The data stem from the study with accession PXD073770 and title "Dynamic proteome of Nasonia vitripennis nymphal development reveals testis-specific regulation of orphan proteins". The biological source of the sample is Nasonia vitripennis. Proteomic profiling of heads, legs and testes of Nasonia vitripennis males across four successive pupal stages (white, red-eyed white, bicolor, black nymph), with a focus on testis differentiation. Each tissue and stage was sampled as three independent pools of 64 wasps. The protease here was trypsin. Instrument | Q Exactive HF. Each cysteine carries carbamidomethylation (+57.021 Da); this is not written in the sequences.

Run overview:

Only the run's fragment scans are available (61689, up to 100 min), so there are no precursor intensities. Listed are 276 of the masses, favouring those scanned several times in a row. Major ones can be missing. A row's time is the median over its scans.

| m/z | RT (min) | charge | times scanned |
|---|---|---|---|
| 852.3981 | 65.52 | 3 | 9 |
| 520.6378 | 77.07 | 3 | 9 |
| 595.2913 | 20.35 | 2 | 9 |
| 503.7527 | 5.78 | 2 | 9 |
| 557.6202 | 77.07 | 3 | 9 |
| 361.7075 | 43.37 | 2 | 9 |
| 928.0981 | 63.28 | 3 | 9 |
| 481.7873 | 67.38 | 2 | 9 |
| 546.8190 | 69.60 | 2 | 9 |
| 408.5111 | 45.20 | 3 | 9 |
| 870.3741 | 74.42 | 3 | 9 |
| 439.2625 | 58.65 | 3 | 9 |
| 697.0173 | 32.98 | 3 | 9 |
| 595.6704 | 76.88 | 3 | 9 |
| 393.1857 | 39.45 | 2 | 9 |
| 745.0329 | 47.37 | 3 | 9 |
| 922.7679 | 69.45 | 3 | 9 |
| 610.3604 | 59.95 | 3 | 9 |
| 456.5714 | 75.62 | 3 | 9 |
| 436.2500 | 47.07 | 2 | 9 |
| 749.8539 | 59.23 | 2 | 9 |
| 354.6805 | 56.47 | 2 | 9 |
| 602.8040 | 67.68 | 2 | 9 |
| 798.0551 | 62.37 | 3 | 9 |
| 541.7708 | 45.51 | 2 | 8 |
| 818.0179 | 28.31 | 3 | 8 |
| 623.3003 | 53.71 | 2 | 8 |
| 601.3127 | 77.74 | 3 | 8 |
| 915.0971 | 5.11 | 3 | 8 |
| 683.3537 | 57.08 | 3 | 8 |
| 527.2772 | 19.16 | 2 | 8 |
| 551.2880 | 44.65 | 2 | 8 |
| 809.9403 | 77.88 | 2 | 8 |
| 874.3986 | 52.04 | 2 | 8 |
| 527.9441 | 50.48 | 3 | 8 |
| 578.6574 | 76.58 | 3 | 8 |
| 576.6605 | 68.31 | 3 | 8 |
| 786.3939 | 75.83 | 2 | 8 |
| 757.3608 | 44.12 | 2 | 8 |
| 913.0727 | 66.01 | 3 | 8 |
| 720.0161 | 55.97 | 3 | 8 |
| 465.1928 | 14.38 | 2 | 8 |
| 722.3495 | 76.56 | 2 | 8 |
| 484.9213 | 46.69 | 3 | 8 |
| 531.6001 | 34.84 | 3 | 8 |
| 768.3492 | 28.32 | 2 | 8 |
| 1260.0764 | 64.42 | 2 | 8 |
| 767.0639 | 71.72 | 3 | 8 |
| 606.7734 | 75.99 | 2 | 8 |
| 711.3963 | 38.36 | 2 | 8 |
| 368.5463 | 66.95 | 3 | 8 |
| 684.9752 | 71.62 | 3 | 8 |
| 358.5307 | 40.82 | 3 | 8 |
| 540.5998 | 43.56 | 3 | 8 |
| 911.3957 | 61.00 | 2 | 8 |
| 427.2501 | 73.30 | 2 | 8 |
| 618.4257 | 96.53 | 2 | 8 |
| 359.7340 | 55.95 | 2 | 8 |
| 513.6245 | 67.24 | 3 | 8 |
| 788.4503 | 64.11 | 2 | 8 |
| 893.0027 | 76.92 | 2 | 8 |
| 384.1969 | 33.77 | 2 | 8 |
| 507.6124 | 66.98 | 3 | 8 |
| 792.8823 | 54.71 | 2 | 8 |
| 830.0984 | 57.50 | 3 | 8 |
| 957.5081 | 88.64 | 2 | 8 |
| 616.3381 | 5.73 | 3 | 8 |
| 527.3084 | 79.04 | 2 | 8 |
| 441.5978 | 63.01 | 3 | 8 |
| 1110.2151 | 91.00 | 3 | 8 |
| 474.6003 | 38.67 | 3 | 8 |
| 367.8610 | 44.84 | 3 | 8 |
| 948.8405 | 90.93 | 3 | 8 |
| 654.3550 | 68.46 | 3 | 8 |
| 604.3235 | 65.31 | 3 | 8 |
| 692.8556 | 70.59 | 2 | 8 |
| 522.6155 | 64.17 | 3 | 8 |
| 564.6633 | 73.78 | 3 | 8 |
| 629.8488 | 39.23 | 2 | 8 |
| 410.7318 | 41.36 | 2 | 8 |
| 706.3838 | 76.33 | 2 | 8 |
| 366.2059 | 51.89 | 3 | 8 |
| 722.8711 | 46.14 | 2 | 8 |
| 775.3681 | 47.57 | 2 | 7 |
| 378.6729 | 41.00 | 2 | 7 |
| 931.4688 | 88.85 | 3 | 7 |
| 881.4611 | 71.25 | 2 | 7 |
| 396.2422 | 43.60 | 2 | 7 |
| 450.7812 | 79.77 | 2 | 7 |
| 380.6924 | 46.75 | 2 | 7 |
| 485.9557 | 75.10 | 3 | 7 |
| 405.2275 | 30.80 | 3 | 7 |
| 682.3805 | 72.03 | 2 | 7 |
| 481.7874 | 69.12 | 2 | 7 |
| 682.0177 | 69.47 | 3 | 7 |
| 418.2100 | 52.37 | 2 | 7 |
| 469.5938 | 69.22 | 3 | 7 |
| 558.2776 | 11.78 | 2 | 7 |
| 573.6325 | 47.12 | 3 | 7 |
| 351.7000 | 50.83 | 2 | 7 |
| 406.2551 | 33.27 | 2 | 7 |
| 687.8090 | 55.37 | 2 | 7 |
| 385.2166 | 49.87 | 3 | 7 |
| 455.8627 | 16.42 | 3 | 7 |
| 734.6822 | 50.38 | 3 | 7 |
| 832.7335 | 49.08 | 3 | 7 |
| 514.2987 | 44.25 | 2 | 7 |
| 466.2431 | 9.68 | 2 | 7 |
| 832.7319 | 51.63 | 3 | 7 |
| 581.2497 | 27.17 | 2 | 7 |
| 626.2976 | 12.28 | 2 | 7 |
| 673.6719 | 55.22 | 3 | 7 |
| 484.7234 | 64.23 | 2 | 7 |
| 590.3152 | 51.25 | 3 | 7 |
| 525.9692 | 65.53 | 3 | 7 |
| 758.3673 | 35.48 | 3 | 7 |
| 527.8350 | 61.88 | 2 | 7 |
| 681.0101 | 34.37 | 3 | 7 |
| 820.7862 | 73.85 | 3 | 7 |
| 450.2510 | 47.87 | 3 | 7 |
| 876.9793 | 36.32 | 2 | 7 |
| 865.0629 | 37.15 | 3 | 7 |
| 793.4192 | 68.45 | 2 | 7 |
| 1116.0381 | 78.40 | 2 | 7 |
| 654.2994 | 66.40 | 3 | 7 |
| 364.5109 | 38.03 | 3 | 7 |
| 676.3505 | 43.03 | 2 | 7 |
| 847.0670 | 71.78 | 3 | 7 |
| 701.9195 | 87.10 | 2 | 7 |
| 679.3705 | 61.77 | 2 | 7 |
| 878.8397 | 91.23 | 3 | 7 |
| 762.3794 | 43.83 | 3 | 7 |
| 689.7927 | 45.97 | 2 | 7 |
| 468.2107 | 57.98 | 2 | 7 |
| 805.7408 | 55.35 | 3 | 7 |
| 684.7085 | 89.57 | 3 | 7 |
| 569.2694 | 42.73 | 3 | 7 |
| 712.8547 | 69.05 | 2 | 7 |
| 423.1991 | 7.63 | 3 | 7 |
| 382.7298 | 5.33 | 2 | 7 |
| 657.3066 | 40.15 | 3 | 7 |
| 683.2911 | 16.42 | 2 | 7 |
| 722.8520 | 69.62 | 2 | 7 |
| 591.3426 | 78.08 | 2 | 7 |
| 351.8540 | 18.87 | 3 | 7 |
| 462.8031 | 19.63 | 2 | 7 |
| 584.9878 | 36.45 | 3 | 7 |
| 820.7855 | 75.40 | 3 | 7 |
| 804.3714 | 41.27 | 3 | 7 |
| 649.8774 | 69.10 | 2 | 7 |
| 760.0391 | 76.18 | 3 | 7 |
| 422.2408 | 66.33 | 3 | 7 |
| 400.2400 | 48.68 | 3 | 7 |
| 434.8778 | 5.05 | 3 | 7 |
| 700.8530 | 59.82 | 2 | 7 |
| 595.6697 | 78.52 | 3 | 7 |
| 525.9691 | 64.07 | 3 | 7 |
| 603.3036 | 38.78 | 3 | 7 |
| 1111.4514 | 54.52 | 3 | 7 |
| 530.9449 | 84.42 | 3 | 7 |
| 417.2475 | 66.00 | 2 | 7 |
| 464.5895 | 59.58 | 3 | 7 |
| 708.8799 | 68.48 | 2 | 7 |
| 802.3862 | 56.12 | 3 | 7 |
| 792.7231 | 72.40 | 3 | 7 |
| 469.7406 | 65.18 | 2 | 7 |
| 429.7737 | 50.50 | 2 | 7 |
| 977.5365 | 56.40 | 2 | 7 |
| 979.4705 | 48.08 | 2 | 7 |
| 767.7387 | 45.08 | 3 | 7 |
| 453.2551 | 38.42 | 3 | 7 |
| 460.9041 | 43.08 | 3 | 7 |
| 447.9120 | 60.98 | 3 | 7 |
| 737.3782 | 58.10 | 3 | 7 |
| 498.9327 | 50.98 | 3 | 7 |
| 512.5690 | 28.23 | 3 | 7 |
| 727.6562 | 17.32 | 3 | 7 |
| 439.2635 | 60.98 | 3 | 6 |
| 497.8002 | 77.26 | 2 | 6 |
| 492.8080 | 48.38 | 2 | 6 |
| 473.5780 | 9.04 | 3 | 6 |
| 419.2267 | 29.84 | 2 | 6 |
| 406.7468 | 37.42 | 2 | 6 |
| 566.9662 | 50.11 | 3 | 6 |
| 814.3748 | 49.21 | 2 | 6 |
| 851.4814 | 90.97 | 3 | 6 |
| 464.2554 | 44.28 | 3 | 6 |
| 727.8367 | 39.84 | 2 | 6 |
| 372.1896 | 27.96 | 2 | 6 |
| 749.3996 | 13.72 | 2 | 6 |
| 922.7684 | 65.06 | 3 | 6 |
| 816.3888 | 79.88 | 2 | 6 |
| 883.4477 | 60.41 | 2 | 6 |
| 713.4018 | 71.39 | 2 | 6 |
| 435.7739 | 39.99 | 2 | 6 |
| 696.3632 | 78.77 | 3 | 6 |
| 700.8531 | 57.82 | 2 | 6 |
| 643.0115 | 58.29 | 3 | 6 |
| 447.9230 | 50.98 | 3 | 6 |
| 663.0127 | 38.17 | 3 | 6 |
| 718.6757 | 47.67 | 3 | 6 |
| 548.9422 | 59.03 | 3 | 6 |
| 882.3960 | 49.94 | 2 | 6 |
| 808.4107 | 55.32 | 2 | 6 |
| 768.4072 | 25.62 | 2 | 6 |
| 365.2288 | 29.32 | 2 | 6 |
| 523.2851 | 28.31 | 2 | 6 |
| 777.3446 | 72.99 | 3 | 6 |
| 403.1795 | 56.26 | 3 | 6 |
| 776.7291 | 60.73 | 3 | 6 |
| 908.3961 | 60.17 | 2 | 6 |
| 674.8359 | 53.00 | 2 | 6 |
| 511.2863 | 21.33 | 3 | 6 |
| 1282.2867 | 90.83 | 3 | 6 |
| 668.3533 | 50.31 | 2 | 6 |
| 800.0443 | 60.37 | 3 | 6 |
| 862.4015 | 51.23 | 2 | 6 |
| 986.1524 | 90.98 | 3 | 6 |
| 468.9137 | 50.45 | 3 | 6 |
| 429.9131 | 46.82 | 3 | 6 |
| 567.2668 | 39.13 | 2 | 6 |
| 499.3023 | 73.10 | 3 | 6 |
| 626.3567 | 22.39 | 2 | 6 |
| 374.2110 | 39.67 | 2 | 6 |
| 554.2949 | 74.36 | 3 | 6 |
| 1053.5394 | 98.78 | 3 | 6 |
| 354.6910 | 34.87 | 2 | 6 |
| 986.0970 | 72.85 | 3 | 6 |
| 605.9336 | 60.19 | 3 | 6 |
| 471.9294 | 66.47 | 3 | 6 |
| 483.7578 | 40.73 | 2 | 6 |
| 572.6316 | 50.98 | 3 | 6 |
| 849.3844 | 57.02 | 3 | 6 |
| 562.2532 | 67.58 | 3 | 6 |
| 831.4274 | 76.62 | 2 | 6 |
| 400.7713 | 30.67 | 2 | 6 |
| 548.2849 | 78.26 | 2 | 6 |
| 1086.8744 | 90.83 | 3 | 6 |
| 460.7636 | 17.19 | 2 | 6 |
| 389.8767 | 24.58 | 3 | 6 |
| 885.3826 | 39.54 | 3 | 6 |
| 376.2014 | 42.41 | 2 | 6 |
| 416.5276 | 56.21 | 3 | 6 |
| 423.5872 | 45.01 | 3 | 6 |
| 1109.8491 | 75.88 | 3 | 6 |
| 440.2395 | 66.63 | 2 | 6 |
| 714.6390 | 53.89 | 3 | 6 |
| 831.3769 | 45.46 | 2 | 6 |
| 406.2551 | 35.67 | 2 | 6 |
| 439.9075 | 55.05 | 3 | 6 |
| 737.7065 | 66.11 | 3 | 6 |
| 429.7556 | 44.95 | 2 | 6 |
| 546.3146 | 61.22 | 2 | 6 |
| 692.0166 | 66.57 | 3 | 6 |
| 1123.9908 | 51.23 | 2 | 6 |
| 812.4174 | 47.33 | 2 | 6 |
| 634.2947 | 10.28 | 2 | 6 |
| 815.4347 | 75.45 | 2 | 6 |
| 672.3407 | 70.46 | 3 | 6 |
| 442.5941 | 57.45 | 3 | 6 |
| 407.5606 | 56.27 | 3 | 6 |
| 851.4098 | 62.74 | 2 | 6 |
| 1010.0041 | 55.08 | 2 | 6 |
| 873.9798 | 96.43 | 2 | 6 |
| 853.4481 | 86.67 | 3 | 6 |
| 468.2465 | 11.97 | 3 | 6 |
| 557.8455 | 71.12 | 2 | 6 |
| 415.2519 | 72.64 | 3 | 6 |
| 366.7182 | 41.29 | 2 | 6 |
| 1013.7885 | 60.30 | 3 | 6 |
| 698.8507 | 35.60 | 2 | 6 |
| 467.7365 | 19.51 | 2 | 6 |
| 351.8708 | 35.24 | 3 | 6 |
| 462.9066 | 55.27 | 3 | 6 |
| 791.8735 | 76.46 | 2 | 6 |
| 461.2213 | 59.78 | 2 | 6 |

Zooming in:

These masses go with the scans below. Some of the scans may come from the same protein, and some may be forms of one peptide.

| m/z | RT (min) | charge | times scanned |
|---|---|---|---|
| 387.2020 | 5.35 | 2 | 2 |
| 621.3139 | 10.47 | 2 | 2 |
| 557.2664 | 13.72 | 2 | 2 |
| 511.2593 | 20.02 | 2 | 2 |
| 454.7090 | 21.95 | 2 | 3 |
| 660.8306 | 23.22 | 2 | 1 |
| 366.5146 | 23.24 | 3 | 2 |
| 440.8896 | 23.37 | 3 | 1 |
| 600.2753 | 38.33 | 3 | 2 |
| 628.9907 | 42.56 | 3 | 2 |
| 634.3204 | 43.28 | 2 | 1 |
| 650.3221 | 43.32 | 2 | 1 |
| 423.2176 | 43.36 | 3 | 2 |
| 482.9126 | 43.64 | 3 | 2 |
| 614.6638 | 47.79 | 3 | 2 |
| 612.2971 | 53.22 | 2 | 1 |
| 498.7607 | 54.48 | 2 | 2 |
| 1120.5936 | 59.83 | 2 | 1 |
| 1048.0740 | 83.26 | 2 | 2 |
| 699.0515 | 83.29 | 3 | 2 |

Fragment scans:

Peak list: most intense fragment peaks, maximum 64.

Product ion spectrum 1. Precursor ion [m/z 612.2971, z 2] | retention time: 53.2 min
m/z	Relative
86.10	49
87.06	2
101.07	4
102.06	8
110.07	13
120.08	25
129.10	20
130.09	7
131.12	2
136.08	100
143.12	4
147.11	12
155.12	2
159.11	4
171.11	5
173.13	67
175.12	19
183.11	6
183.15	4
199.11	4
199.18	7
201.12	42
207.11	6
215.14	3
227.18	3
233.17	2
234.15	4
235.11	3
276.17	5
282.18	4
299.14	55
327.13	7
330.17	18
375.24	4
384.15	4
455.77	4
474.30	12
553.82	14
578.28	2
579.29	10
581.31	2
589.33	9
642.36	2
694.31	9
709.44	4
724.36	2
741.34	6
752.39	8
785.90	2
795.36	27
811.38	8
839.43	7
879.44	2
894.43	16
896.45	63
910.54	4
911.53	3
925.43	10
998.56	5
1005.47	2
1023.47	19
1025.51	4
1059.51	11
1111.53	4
Top hit: SLEVTDTW(ox)TR
Assignment confidence: 0.75
Other contenders: YYGSYDVLSR at M+1 (prob. 0.05)
Different peptides fit this precursor.
From: Methanethiol oxidase (A0A7M7TE00), if the peptide is right
Annotated peaks for the first candidate: 173.13: a2, 86.10: L/I immonium, 201.12: b2, 795.36: y6, 175.12: y1, 1023.47: y8, 330.17: b3, 894.43: y7, 579.29: y4, 694.31: y5, 102.06: E immonium, 183.11: b2-18, 276.17: y2

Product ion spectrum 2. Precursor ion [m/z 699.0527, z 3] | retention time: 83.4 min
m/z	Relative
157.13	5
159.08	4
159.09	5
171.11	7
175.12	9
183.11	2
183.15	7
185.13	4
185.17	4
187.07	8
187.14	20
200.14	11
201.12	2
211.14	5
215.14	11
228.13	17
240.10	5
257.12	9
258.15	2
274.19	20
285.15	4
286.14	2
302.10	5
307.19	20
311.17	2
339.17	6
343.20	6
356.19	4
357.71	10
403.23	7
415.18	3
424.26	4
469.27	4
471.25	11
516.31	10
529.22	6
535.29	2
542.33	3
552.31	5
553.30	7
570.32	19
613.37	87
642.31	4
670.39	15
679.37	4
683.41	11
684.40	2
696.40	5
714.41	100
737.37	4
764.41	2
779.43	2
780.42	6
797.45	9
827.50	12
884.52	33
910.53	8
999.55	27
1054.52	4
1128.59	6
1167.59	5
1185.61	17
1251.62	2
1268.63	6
Top hit: TLQQVINLGEDGITPLEVR
Assignment confidence: 0.99
From: Methanethiol oxidase (A0A7M7TE00)
Annotated peaks: 714.41: y6, 613.37: y5, 884.52: y8, 999.55: y9, 274.19: y2, 307.19: y5^2+, 187.14: a2, 570.32: b5, 1185.61: y11, 228.13: internal QV, 827.50: y7, 215.14: b2, 683.41: b6, 471.25: b4, 200.14: internal QV-28, 516.31: y4, 357.71: y6^2+, 175.12: y1, 257.12: internal QQ, 797.45: b7, 910.53: b8, 187.07: internal GE, 171.11: internal LG, 183.15: internal PL-28, 553.30: b5-17, 403.23: y3, 343.20: b3, 1128.59: y10, 780.42: b7-17, 302.10: internal GED, 1167.59: y11-18, 211.14: internal PL, 552.31: b5-18, 696.40: y6-18, 356.19: internal QQV, 285.15: internal NLG, 469.27: internal LQQV, 159.08: internal GE-28, 415.18: internal LGED, 779.43: b7-18, 1251.62: b12-17, 286.14: internal DGI

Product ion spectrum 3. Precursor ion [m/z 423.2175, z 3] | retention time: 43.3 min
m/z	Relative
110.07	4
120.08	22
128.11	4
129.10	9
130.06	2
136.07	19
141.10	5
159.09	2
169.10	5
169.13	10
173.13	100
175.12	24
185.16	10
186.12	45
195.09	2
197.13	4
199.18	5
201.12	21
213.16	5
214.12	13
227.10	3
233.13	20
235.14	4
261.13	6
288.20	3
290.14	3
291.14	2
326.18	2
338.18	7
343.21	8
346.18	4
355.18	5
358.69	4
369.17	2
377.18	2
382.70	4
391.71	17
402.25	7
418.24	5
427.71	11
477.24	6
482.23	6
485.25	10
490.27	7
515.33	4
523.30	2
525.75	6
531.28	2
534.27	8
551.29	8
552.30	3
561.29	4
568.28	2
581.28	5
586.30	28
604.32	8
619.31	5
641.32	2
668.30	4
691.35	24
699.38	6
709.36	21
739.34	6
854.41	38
Top hit: SLNVYSWKDR
Assignment confidence: 0.99
From: Methanethiol oxidase (A0A7M7TE00)
Annotated peaks: 173.13: a2, 186.12: internal NV-28, 854.41: y6, 691.35: y5, 175.12: y1, 201.12: b2, 136.07: Y immonium, 214.12: internal NV, 427.71: y6^2+, 604.32: y4, 534.27: y8^2+, 525.75: y8-17^2+, 477.24: y7^2+, 418.24: y3, 346.18: y5^2+, 290.14: y2, 377.18: internal NVY, 159.09: W immonium

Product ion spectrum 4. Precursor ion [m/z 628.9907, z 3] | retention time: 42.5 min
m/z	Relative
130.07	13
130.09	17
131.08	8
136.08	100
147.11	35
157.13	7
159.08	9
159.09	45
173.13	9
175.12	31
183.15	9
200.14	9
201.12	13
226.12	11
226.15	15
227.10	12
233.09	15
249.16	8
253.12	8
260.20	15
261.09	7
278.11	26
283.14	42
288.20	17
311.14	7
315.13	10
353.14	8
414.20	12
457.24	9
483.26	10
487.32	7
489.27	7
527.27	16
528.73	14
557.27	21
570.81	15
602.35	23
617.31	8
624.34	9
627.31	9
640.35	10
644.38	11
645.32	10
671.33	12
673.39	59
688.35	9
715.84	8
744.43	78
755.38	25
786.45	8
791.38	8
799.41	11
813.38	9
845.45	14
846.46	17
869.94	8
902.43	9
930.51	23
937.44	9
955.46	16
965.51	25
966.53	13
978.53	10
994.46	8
Top hit: FYKKDDGTWAADQVIK
Assignment confidence: 0.99
From: Methanethiol oxidase (A0A7M7TE00)
Annotated peaks: 136.08: Y immonium, 744.43: y7, 673.39: y6, 159.09: W immonium, 283.14: a2, 147.11: y1, 602.35: y5, 930.51: y8, 130.09: y1-17, 955.46: b8, 260.20: y2, 414.20: internal ADQV, 315.13: internal ADQ, 813.38: b14^2+, 937.44: b8-18, 457.24: y8-17^2+, 159.08: internal GT, 131.08: internal GT-28, 487.32: y4, 311.14: b2

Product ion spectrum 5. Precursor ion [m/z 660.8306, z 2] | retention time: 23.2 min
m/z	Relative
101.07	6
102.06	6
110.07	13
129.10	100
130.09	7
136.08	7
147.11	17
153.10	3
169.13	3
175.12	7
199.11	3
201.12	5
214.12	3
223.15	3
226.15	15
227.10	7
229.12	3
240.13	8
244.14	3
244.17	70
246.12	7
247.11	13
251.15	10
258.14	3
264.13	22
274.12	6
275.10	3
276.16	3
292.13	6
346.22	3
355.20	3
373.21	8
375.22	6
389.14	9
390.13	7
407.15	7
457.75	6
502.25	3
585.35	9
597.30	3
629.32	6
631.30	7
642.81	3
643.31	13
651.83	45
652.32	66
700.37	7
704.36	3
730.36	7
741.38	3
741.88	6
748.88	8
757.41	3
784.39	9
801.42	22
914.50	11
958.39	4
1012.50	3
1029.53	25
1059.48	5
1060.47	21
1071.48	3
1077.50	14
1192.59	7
Top hit: QYDITDRANPK
Assignment confidence: 0.99
From: Methanethiol oxidase (A0A7M7TE00)
Annotated peaks: 129.10: y1-18, 244.17: y2, 652.32: p-17^2+, 651.83: p-18^2+, 1029.53: y9, 801.42: y7, 264.13: a2, 1060.47: b9-17, 147.11: y1, 226.15: y2-18, 1077.50: b9, 914.50: y8, 585.35: y5, 784.39: y7-17, 389.14: b3-18, 407.15: b3, 136.08: Y immonium, 1192.59: y10, 130.09: y1-17, 390.13: b3-17, 700.37: y6, 101.07: a1, 457.75: y8^2+, 292.13: b2, 274.12: b2-18, 1059.48: b9-18, 201.12: internal DI-28, 229.12: internal DI, 275.10: b2-17, 1012.50: y9-17

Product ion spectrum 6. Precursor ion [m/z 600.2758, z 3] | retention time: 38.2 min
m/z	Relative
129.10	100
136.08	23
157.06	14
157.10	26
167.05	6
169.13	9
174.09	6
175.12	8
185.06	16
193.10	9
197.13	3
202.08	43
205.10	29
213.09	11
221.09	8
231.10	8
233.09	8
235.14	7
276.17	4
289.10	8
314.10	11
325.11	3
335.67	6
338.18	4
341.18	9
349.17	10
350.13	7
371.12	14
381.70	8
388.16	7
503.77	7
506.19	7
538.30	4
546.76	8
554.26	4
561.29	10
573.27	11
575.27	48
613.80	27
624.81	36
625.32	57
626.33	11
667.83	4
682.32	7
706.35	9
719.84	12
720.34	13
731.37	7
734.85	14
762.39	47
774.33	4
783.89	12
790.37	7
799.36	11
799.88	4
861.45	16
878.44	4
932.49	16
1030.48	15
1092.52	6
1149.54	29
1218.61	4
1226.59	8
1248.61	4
Top hit: SNEGYVGCAVHSTVYR
Assignment confidence: 0.99
From: Methanethiol oxidase (A0A7M7TE00)
Annotated peaks: 129.10: internal VG-28, 625.32: y5, 575.27: y10^2+, 762.39: y6, 202.08: b2, 624.81: y11^2+, 1149.54: y10, 157.10: internal VG, 136.08: Y immonium, 185.06: b2-17, 861.45: y7, 932.49: y8, 371.12: b4-17, 734.85: y13^2+, 314.10: b3-17, 799.36: y14^2+, 706.35: y12^2+, 193.10: internal GY-28, 381.70: y6^2+, 546.76: y9^2+, 289.10: internal GCA, 175.12: y1, 221.09: internal GY, 350.13: internal EGY, 388.16: internal VGCA, 790.37: y14-18^2+, 174.09: a2, 1092.52: y9, 1248.61: y11, 338.18: y2, 538.30: y4
Further peaks fit a co-eluting peptide: TMKPDPVGAKDYFKDS, charge 3, m/z 600.29; its peaks: 233.09: b2, 349.17: y3, 573.27: b5, 774.33: y6, 1030.48: y9, 1226.59: y11

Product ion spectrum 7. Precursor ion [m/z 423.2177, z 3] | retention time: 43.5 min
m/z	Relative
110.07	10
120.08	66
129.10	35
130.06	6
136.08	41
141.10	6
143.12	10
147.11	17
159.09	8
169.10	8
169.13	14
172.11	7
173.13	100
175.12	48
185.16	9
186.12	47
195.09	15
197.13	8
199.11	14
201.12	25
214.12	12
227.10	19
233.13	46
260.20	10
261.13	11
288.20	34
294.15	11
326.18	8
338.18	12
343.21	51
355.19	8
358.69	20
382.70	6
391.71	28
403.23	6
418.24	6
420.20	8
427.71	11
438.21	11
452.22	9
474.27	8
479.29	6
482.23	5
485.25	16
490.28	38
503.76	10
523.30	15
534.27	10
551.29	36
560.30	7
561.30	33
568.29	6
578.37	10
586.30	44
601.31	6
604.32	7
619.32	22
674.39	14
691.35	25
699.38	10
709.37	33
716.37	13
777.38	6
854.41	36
Same precursor as scan 3 and at about the same time. The peaks in common include scan 3's b2, y1, y3, y4, y5, y6, y6^2+ and y8^2+.
Top hit: SLNVYSWKDR
Assignment confidence: 0.99
From: Methanethiol oxidase (A0A7M7TE00)
Annotated peaks: 173.13: a2, 175.12: y1, 136.08: Y immonium, 854.41: y6, 691.35: y5, 201.12: b2, 427.71: y6^2+, 294.15: y4-17^2+, 534.27: y8^2+, 159.09: W immonium, 604.32: y4, 418.24: y3

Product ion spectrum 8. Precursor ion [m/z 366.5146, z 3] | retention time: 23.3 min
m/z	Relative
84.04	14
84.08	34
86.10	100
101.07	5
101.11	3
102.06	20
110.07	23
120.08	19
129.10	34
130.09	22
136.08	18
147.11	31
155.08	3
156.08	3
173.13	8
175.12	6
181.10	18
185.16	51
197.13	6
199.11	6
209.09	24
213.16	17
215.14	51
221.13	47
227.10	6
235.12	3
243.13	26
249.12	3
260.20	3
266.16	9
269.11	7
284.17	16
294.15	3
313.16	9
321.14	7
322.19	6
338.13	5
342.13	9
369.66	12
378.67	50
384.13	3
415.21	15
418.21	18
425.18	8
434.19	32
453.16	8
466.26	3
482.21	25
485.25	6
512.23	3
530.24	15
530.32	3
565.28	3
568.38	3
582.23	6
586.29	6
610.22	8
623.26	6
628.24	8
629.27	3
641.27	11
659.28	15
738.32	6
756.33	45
Top hit: VLEPEDMHK
Assignment confidence: 0.99
From: Methanethiol oxidase (A0A7M7TE00)
Annotated peaks: 86.10: L/I immonium, 185.16: a2, 215.14: internal LE-28, 378.67: y6^2+, 756.33: y6, 84.08: K-17 immonium, 129.10: y1-18, 434.19: y7-18^2+, 147.11: y1, 243.13: internal LE, 209.09: internal EP-18, 110.07: H immonium, 130.09: y1-17, 102.06: E immonium, 213.16: b2, 284.17: y2, 530.24: y4, 659.28: y5, 415.21: y3, 84.04: E-18 immonium, 369.66: y6-18^2+, 641.27: y5-18, 266.16: y2-18, 342.13: internal PED, 610.22: internal PEDMH, 321.14: y5-18^2+, 269.11: internal MH, 199.11: internal EP-28, 738.32: y6-18, 227.10: internal EP, 512.23: y4-18, 384.13: internal DMH, 101.11: K immonium

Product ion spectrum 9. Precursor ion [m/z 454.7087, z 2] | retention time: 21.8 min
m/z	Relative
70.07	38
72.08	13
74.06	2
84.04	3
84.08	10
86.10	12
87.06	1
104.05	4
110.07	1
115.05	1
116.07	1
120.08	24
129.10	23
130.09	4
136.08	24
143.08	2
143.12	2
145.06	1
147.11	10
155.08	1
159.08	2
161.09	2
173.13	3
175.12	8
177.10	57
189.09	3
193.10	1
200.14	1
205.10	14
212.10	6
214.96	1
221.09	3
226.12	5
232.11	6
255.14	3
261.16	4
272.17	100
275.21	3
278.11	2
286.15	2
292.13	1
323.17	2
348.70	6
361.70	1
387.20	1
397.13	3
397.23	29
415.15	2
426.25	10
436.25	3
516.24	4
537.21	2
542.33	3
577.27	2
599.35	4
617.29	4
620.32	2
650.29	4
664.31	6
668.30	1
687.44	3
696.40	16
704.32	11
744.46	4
Top hit: GFSTEDPR
Assignment confidence: 0.99
From: Methanethiol oxidase (A0A7M7TE00)
Annotated peaks: 272.17: y2, 177.10: a2, 70.07: P immonium, 120.08: F immonium, 205.10: b2, 704.32: y6, 175.12: y1, 516.24: y4, 617.29: y5, 189.09: internal ST, 84.04: E-18 immonium, 255.14: y2-17, 161.09: internal ST-28, 74.06: T immonium, 387.20: y3, 292.13: b3

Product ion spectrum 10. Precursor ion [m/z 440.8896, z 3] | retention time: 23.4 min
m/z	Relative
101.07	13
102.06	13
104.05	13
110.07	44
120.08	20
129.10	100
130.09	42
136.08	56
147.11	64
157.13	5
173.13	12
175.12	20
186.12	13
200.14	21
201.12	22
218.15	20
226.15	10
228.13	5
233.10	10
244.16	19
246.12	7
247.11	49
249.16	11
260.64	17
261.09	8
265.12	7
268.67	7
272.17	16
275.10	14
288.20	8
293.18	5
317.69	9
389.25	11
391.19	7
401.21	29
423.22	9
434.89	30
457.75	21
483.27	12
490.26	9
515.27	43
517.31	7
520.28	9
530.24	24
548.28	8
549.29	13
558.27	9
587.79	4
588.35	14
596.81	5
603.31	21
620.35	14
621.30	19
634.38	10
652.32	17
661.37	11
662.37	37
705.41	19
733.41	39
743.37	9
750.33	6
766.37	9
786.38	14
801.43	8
Same neutral mass as scan 5, in a different charge state and at about the same time. Recurring here: scan 5's y1, y2, y7 and y8^2+.
Top hit: QYDITDRANPK
Assignment confidence: 0.99
From: Methanethiol oxidase (A0A7M7TE00)
Annotated peaks: 129.10: y1-18, 147.11: y1, 136.08: Y immonium, 515.27: y9^2+, 130.09: y1-17, 434.89: p-18^3+, 401.21: y7^2+, 530.24: b9-18^2+, 457.75: y8^2+, 621.30: b5, 244.16: y2, 275.10: b2-17, 101.07: a1, 226.15: y2-18, 801.43: y7, 596.81: y10^2+, 293.18: y5^2+, 587.79: b10^2+

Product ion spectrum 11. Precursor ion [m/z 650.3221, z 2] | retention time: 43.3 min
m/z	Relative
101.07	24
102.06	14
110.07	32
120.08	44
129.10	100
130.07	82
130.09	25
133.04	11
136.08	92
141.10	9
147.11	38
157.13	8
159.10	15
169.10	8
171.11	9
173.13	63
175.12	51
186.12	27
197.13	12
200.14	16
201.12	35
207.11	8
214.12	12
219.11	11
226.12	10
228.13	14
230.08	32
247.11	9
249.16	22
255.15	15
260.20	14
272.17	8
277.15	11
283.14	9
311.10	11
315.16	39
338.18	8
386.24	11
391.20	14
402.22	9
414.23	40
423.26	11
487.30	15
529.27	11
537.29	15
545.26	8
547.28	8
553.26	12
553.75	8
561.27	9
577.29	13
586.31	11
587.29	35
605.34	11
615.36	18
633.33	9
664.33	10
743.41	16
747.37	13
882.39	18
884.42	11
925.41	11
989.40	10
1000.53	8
Top hit: SLNVYSW(diox)KDR
Assignment confidence: 0.85
From: Methanethiol oxidase (A0A7M7TE00)
Annotated peaks: 136.08: Y immonium, 173.13: a2, 175.12: y1, 414.23: b4, 315.16: b3, 201.12: b2, 882.39: b7, 577.29: b5, 386.24: a4, 664.33: b6

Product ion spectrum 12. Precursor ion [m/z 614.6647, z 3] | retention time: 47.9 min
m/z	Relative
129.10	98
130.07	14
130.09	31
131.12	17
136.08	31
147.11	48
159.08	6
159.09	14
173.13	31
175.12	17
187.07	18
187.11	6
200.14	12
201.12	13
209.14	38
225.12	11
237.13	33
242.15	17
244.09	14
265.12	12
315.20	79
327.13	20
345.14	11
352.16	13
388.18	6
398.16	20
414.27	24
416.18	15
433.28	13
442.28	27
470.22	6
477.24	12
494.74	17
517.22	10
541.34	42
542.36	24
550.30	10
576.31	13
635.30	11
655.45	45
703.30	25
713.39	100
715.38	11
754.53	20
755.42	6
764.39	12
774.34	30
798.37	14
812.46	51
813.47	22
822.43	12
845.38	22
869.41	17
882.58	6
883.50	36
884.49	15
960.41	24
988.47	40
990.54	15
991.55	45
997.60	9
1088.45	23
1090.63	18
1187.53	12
Top hit: KDDGTWAADQVIKVPAK
Assignment confidence: 0.99
From: Methanethiol oxidase (A0A7M7TE00)
Annotated peaks: 129.10: y1-18, 315.20: y3, 147.11: y1, 655.45: y6, 130.09: y1-17, 774.34: b7, 703.30: b6, 960.41: b9, 542.36: y5, 414.27: y4, 1088.45: b10, 845.38: b8, 398.16: b4-18, 416.18: b4, 159.09: W immonium, 433.28: y8-17^2+, 201.12: y2-17, 352.16: b6^2+, 764.39: b14^2+, 200.14: y2-18, 1187.53: b11, 517.22: b5, 997.60: y9, 388.18: a4, 882.58: y8

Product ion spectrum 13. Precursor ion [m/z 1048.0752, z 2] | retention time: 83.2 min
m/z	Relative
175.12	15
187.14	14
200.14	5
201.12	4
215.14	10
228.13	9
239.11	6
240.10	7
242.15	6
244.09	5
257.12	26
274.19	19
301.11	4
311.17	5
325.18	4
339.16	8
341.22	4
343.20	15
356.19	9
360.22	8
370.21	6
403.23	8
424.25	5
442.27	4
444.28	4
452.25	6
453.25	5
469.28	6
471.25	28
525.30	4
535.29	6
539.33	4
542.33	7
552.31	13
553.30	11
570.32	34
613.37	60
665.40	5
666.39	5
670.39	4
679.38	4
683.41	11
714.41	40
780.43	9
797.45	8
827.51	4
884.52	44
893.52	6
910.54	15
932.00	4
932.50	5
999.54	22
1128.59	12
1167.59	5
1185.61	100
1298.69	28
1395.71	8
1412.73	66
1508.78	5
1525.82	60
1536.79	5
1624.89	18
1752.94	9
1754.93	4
Same neutral mass as scan 2, in a different charge state and at about the same time. Recurring here: that scan's y2, y3, y5, y6, y8, y9, y10 and y11.
Top hit: TLQQVINLGEDGITPLEVR
Assignment confidence: 0.99
From: Methanethiol oxidase (A0A7M7TE00)
Annotated peaks: 1185.61: y11, 1412.73: y13, 613.37: y5, 1525.82: y14, 884.52: y8, 714.41: y6, 570.32: b5, 471.25: b4, 1298.69: y12, 257.12: internal QQ, 999.54: y9, 274.19: y2, 1624.89: y15, 910.54: b8, 175.12: y1, 343.20: b3, 187.14: a2, 552.31: b5-18, 1128.59: y10, 553.30: b5-17, 683.41: b6, 215.14: b2, 1752.94: y16, 228.13: internal QV, 356.19: internal QQV, 780.43: b7-17, 1395.71: y13-17, 797.45: b7, 403.23: y3, 542.33: a5, 469.28: internal LQQV, 370.21: internal LQQ, 242.15: internal LQ, 1167.59: y11-18, 932.50: y17-17^2+, 665.40: b6-18, 200.14: internal QV-28, 453.25: b4-18, 341.22: internal QVI, 325.18: b3-18, 932.00: y17-18^2+

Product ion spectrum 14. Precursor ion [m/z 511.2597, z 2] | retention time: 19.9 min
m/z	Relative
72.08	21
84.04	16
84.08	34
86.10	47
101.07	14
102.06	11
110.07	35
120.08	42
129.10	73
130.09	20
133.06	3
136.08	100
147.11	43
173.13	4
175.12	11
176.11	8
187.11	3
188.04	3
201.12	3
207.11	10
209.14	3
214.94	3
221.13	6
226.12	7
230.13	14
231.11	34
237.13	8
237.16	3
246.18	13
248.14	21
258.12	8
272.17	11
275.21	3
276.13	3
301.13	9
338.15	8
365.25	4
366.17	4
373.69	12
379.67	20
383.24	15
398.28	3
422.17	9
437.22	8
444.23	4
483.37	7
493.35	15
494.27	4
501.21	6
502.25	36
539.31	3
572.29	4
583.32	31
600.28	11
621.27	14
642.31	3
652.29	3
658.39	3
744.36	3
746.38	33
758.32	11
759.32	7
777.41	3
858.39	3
Top hit: QFYAEHVK
Assignment confidence: 0.99
From: Methanethiol oxidase (A0A7M7TE00)
Annotated peaks: 136.08: Y immonium, 129.10: y1-18, 147.11: y1, 120.08: F immonium, 502.25: p-18^2+, 110.07: H immonium, 84.08: K-17 immonium, 746.38: y6, 583.32: y5, 72.08: V immonium, 248.14: a2, 130.09: y1-17, 379.67: b6-18^2+, 84.04: E-18 immonium, 383.24: y3, 621.27: b5-18, 101.07: a1, 246.18: y2, 373.69: y6^2+, 758.32: b6-18, 102.06: E immonium, 422.17: b3-17, 258.12: b2-18, 237.13: internal HV, 338.15: internal AEH, 437.22: internal AEHV, 501.21: internal YAEH, 494.27: y4-18, 366.17: internal EHV, 276.13: b2, 209.14: internal HV-28

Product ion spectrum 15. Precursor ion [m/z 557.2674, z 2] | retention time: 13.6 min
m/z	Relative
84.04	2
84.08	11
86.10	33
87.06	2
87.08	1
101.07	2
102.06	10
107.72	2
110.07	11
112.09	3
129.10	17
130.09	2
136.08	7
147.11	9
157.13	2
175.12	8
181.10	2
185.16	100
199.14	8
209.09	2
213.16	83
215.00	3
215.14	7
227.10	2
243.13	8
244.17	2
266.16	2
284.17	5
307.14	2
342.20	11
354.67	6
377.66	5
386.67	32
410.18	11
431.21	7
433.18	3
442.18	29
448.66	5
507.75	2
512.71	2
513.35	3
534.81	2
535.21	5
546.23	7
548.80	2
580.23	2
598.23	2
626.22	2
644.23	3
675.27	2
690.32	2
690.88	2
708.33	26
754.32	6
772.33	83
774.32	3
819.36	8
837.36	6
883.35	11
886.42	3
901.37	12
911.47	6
Against scan 8, this peptide measures about 16.00 Da heavier. Shared peaks include scan 8's b2, y1 and y2. Moved by the same mass, divided by the ion's charge: that scan's y3 to 431.21, y4 to 546.23, y5 to 675.27, y6 to 772.33, y6^2+ to 386.67.
Top hit: VLEPEDM(ox)HK
Assignment confidence: 0.99
From: Methanethiol oxidase (A0A7M7TE00)
Annotated peaks: 185.16: a2, 772.33: y6, 213.16: b2, 86.10: L/I immonium, 386.67: y6^2+, 442.18: y7-18^2+, 708.33: y6-64, 129.10: y1-18, 901.37: y7, 110.07: H immonium, 84.08: K-17 immonium, 342.20: b3, 883.35: y7-18, 102.06: E immonium, 147.11: y1, 243.13: internal LE, 215.14: internal LE-28, 546.23: y4, 431.21: y3, 754.32: y6-18, 354.67: y6-64^2+, 284.17: y2, 377.66: y6-18^2+, 675.27: y5, 130.09: y1-17, 84.04: E-18 immonium, 626.22: internal PEDM(ox)H, 266.16: y2-18, 209.09: internal EP-18, 227.10: internal EP

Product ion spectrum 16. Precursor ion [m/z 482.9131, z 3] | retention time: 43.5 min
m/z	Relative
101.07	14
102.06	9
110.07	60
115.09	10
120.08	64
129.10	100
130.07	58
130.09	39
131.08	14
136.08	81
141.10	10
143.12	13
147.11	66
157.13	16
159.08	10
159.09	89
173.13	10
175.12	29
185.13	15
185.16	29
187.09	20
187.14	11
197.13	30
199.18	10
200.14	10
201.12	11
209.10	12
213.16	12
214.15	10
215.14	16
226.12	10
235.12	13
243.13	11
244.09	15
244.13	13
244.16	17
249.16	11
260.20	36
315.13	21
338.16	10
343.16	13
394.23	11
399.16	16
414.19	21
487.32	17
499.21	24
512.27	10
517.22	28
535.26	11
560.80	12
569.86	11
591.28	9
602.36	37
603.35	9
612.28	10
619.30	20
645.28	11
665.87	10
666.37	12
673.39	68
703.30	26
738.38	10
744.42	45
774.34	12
Relative to scan 12, this peptide measures about 395.25 Da lighter. The peaks in common include scan 12's b5, b6, b7 and y1. Moved by the same mass: scan 12's y6 to 260.20 (y2 here), y8 to 487.32 (y4 here), y9 to 602.36 (y5 here).
Top hit: KDDGTWAADQVIK
Assignment confidence: 0.99
From: Methanethiol oxidase (A0A7M7TE00)
Annotated peaks: 129.10: y1-18, 159.09: W immonium, 673.39: y6, 147.11: y1, 744.42: y7, 130.09: y1-17, 602.36: y5, 260.20: y2, 517.22: b5, 703.30: b6, 499.21: b5-18, 315.13: internal ADQ, 414.19: internal ADQV, 487.32: y4, 244.16: y4^2+, 101.07: Q immonium, 343.16: internal DQV, 244.13: b2, 774.34: b7, 226.12: b2-18

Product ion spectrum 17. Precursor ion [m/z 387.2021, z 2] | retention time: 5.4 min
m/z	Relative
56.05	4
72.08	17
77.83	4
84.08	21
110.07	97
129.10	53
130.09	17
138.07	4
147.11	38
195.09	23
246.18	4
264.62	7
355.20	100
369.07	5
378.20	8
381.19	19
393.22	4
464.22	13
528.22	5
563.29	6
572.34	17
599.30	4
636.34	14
Top hit: HGSVM(ox)VK
Assignment confidence: 0.99
From: Methanethiol oxidase (A0A7M7TE00)
Annotated peaks: 355.20: p-64^2+, 110.07: H immonium, 129.10: y1-18, 147.11: y1, 195.09: b2, 84.08: K-17 immonium, 381.19: b4, 130.09: y1-17, 572.34: y6-64, 72.08: V immonium, 636.34: y6, 464.22: b5-64, 378.20: p-18^2+, 264.62: b5^2+, 563.29: b6-64, 528.22: b5, 246.18: y2, 393.22: y3

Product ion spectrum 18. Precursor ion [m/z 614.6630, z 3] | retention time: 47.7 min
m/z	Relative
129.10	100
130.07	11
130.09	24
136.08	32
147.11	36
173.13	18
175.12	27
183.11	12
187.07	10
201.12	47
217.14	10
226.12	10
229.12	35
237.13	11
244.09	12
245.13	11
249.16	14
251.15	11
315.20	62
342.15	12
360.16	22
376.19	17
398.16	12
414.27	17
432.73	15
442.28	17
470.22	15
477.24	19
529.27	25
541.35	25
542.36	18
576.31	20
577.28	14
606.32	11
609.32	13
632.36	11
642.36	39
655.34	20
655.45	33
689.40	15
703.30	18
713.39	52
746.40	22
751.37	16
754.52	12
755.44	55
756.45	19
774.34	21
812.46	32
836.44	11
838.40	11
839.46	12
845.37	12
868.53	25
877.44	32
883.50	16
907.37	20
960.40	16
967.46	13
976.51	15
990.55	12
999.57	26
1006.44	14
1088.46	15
Same precursor as scan 12 and at about the same time. Shared peaks include that scan's b8, b9, b10, y1, y3, y4, y5 and y6.
Top hit: KDDGTWAADQVIKVPAK
Assignment confidence: 0.99
From: Methanethiol oxidase (A0A7M7TE00)
Annotated peaks: 129.10: y1-18, 315.20: y3, 201.12: y2-17, 147.11: y1, 655.45: y6, 130.09: y1-17, 774.34: b7, 703.30: b6, 542.36: y5, 414.27: y4, 960.40: b9, 1088.46: b10, 845.37: b8, 754.52: y7, 398.16: b4-18, 226.12: b2-18

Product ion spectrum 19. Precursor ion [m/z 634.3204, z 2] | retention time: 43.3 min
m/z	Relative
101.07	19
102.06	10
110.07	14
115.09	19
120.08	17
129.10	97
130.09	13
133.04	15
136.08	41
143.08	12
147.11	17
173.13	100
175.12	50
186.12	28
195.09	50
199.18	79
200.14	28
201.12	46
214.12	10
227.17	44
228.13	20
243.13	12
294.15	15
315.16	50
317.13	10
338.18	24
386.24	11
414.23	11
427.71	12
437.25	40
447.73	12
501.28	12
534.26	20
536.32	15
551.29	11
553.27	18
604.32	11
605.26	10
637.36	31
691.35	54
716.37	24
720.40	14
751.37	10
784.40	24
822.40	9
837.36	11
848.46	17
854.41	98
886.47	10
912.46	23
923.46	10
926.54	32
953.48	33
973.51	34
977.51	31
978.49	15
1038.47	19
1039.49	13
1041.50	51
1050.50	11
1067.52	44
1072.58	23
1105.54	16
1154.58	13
The same neutral mass as scan 3, at another charge and at about the same time. The peaks in common include scan 3's b2, y1, y4, y5, y6, y6^2+ and y8^2+.
Top hit: SLNVYSWKDR
Assignment confidence: 0.90
From: Methanethiol oxidase (A0A7M7TE00)
Annotated peaks: 173.13: a2, 854.41: y6, 691.35: y5, 315.16: b3, 175.12: y1, 201.12: b2, 1067.52: y8, 136.08: Y immonium, 953.48: y7, 534.26: y8^2+, 978.49: b8, 427.71: y6^2+, 1050.50: y8-17, 414.23: b4, 386.24: a4, 604.32: y4
Further peaks fit a co-eluting peptide: ILEQM(ox)TVVYR, charge 2, m/z 634.34; its peaks: 227.17: b2, 338.18: y2, 437.25: y3, 536.32: y4, 637.36: y5, 784.40: y6, 912.46: y7, 1041.50: y8, 1154.58: y9

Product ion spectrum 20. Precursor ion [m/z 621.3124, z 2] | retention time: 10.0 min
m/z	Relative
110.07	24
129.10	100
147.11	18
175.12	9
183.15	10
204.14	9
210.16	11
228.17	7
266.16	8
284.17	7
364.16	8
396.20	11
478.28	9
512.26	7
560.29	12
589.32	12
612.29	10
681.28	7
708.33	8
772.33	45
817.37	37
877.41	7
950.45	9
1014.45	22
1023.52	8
Compared with scan 15, this peptide measures about 128.09 Da heavier. The peaks in common include that scan's y1, y2 and y6.
Top hit: KVLEPEDM(ox)HK
Assignment confidence: 0.90
From: Methanethiol oxidase (A0A7M7TE00)
Annotated peaks: 129.10: y1-18, 772.33: y6, 110.07: H immonium, 1014.45: y8, 147.11: y1, 210.16: b2-18, 950.45: y8-64, 708.33: y6-64, 266.16: y2-18, 284.17: y2, 228.17: b2

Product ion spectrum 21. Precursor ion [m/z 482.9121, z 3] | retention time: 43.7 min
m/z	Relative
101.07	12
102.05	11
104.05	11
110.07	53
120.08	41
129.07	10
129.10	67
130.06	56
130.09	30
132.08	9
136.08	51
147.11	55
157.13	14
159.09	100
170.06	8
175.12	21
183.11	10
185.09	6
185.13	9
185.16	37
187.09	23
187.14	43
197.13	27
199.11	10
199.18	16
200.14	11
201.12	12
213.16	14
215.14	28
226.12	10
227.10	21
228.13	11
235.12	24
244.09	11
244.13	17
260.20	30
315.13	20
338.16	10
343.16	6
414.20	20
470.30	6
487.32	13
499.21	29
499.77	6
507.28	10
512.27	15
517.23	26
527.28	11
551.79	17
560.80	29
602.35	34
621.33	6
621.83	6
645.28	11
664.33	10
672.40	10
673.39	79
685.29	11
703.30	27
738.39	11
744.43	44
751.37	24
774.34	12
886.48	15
The same precursor as scan 16 and at about the same time. Shared peaks include that scan's b6, b7, y1, y2, y4, y5, y6 and y7.
Top hit: KDDGTWAADQVIK
Assignment confidence: 0.99
From: Methanethiol oxidase (A0A7M7TE00)
Annotated peaks: 159.09: W immonium, 673.39: y6, 129.10: y1-18, 147.11: y1, 744.43: y7, 602.35: y5, 260.20: y2, 130.09: y1-17, 499.21: b5-18, 703.30: b6, 517.23: b5, 227.10: b2-17, 315.13: internal ADQ, 414.20: internal ADQV, 244.13: b2, 487.32: y4, 774.34: b7, 101.07: Q immonium, 685.29: b6-18, 226.12: b2-18, 507.28: y9-18^2+, 470.30: y4-17, 343.16: internal DQV

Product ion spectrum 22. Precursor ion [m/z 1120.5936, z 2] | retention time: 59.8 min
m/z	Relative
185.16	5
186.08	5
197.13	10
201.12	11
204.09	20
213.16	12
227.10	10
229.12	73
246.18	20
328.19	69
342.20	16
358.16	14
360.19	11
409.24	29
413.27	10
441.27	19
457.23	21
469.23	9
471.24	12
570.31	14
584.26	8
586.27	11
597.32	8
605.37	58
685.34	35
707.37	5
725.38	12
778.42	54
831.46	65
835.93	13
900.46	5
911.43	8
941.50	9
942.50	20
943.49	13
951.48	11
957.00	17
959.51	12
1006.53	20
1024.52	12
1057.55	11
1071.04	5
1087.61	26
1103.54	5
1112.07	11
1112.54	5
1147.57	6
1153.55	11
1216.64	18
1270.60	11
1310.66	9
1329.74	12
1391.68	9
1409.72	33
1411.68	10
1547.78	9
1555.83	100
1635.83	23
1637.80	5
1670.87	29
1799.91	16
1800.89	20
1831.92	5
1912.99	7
Top hit: VEVLEDPELEKQPEPVYVK
Assignment confidence: 0.99
From: Methanethiol oxidase (A0A7M7TE00)
Annotated peaks: 1555.83: y13, 229.12: b2, 328.19: b3, 831.46: y7, 605.37: y5, 778.42: y13^2+, 685.34: b6, 1409.72: b12, 409.24: y3, 1670.87: y14, 1087.61: y9, 457.23: internal VLED, 246.18: y2, 1006.53: y17^2+, 441.27: b4, 957.00: y16^2+, 342.20: internal EVL, 1799.91: y15, 570.31: b5, 358.16: internal LED, 835.93: y14^2+, 471.24: internal EVLE, 213.16: internal VL, 725.38: internal PELEKQ, 959.51: y8, 1024.52: b9, 1329.74: y11, 201.12: a2, 1153.55: b10, 360.19: internal PVY, 1112.07: p-17^2+, 227.10: internal PE, 197.13: internal PV, 941.50: y8-18, 469.23: internal PELE, 911.43: b8, 597.32: internal PELEK, 1912.99: y16, 1831.92: b16, 185.16: internal VL-28, 1071.04: y18^2+, 900.46: y15^2+

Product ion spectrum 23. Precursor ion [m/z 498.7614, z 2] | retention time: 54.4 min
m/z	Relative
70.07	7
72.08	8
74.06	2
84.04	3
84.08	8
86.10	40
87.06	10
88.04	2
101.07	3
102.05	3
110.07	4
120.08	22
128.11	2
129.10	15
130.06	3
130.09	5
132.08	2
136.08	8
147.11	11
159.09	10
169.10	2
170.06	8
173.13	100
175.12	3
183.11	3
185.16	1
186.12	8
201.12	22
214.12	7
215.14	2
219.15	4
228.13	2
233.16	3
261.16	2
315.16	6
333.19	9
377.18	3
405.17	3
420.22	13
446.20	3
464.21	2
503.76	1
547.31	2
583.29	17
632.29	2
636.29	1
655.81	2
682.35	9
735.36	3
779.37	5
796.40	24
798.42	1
Compared with scan 19, this peptide measures about 271.12 Da lighter. Recurring here: that scan's b2 and b3. Shifted by that mass: that scan's y4 to 333.19 (y2 here), y5 to 420.22 (y3 here), y6 to 583.29 (y4 here), y7 to 682.35 (y5 here), y8 to 796.40 (y6 here).
Top hit: SLNVYSWK
Assignment confidence: 0.99
From: Methanethiol oxidase (A0A7M7TE00)
Annotated peaks: 173.13: a2, 86.10: L/I immonium, 796.40: y6, 201.12: b2, 583.29: y4, 129.10: y1-18, 420.22: y3, 147.11: y1, 87.06: N immonium, 159.09: W immonium, 333.19: y2, 682.35: y5, 72.08: V immonium, 186.12: internal NV-28, 136.08: Y immonium, 84.08: K-17 immonium, 214.12: internal NV, 315.16: b3, 130.09: y1-17, 779.37: y6-17, 183.11: b2-18, 377.18: internal NVY, 228.13: internal LN, 464.21: internal NVYS

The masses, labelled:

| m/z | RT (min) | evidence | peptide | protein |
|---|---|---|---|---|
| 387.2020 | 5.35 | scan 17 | HGSVM(ox)VK | Methanethiol oxidase (A0A7M7TE00) |
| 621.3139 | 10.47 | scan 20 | KVLEPEDM(ox)HK | Methanethiol oxidase (A0A7M7TE00) |
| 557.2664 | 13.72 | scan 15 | VLEPEDM(ox)HK | Methanethiol oxidase (A0A7M7TE00) |
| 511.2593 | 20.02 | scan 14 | QFYAEHVK | Methanethiol oxidase (A0A7M7TE00) |
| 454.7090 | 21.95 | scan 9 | GFSTEDPR | Methanethiol oxidase (A0A7M7TE00) |
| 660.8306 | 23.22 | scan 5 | QYDITDRANPK | Methanethiol oxidase (A0A7M7TE00) |
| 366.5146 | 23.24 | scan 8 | VLEPEDMHK | Methanethiol oxidase (A0A7M7TE00) |
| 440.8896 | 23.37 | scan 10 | QYDITDRANPK | Methanethiol oxidase (A0A7M7TE00) |
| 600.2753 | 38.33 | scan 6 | SNEGYVGCAVHSTVYR | Methanethiol oxidase (A0A7M7TE00) |
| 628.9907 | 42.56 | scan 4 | FYKKDDGTWAADQVIK | Methanethiol oxidase (A0A7M7TE00) |
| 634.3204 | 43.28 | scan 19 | SLNVYSWKDR | Methanethiol oxidase (A0A7M7TE00) |
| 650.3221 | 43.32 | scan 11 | SLNVYSW(diox)KDR | Methanethiol oxidase (A0A7M7TE00) |
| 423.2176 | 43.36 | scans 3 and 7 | SLNVYSWKDR | Methanethiol oxidase (A0A7M7TE00) |
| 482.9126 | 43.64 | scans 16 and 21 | KDDGTWAADQVIK | Methanethiol oxidase (A0A7M7TE00) |
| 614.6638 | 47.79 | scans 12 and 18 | KDDGTWAADQVIKVPAK | Methanethiol oxidase (A0A7M7TE00) |
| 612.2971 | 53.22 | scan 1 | SLEVTDTW(ox)TR (uncertain) | Methanethiol oxidase (A0A7M7TE00), if the peptide is right |
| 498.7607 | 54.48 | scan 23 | SLNVYSWK | Methanethiol oxidase (A0A7M7TE00) |
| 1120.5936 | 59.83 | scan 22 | VEVLEDPELEKQPEPVYVK | Methanethiol oxidase (A0A7M7TE00) |
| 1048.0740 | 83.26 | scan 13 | TLQQVINLGEDGITPLEVR | Methanethiol oxidase (A0A7M7TE00) |
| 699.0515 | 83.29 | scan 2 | TLQQVINLGEDGITPLEVR | Methanethiol oxidase (A0A7M7TE00) |

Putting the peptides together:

- Scans 2, 3, 4, 5, 6, 7, 8, 9, 10, 11, 12, 13, 14, 15, 16, 17, 18, 19, 20, 21, 22 and 23: 14 peptides of Methanethiol oxidase (A0A7M7TE00). These scans cover residues 121-130, 213-220, 229-257, 264-299, 337-347, 364-382 and 415-429 of its 481 residues. Scan 1 may belong here too.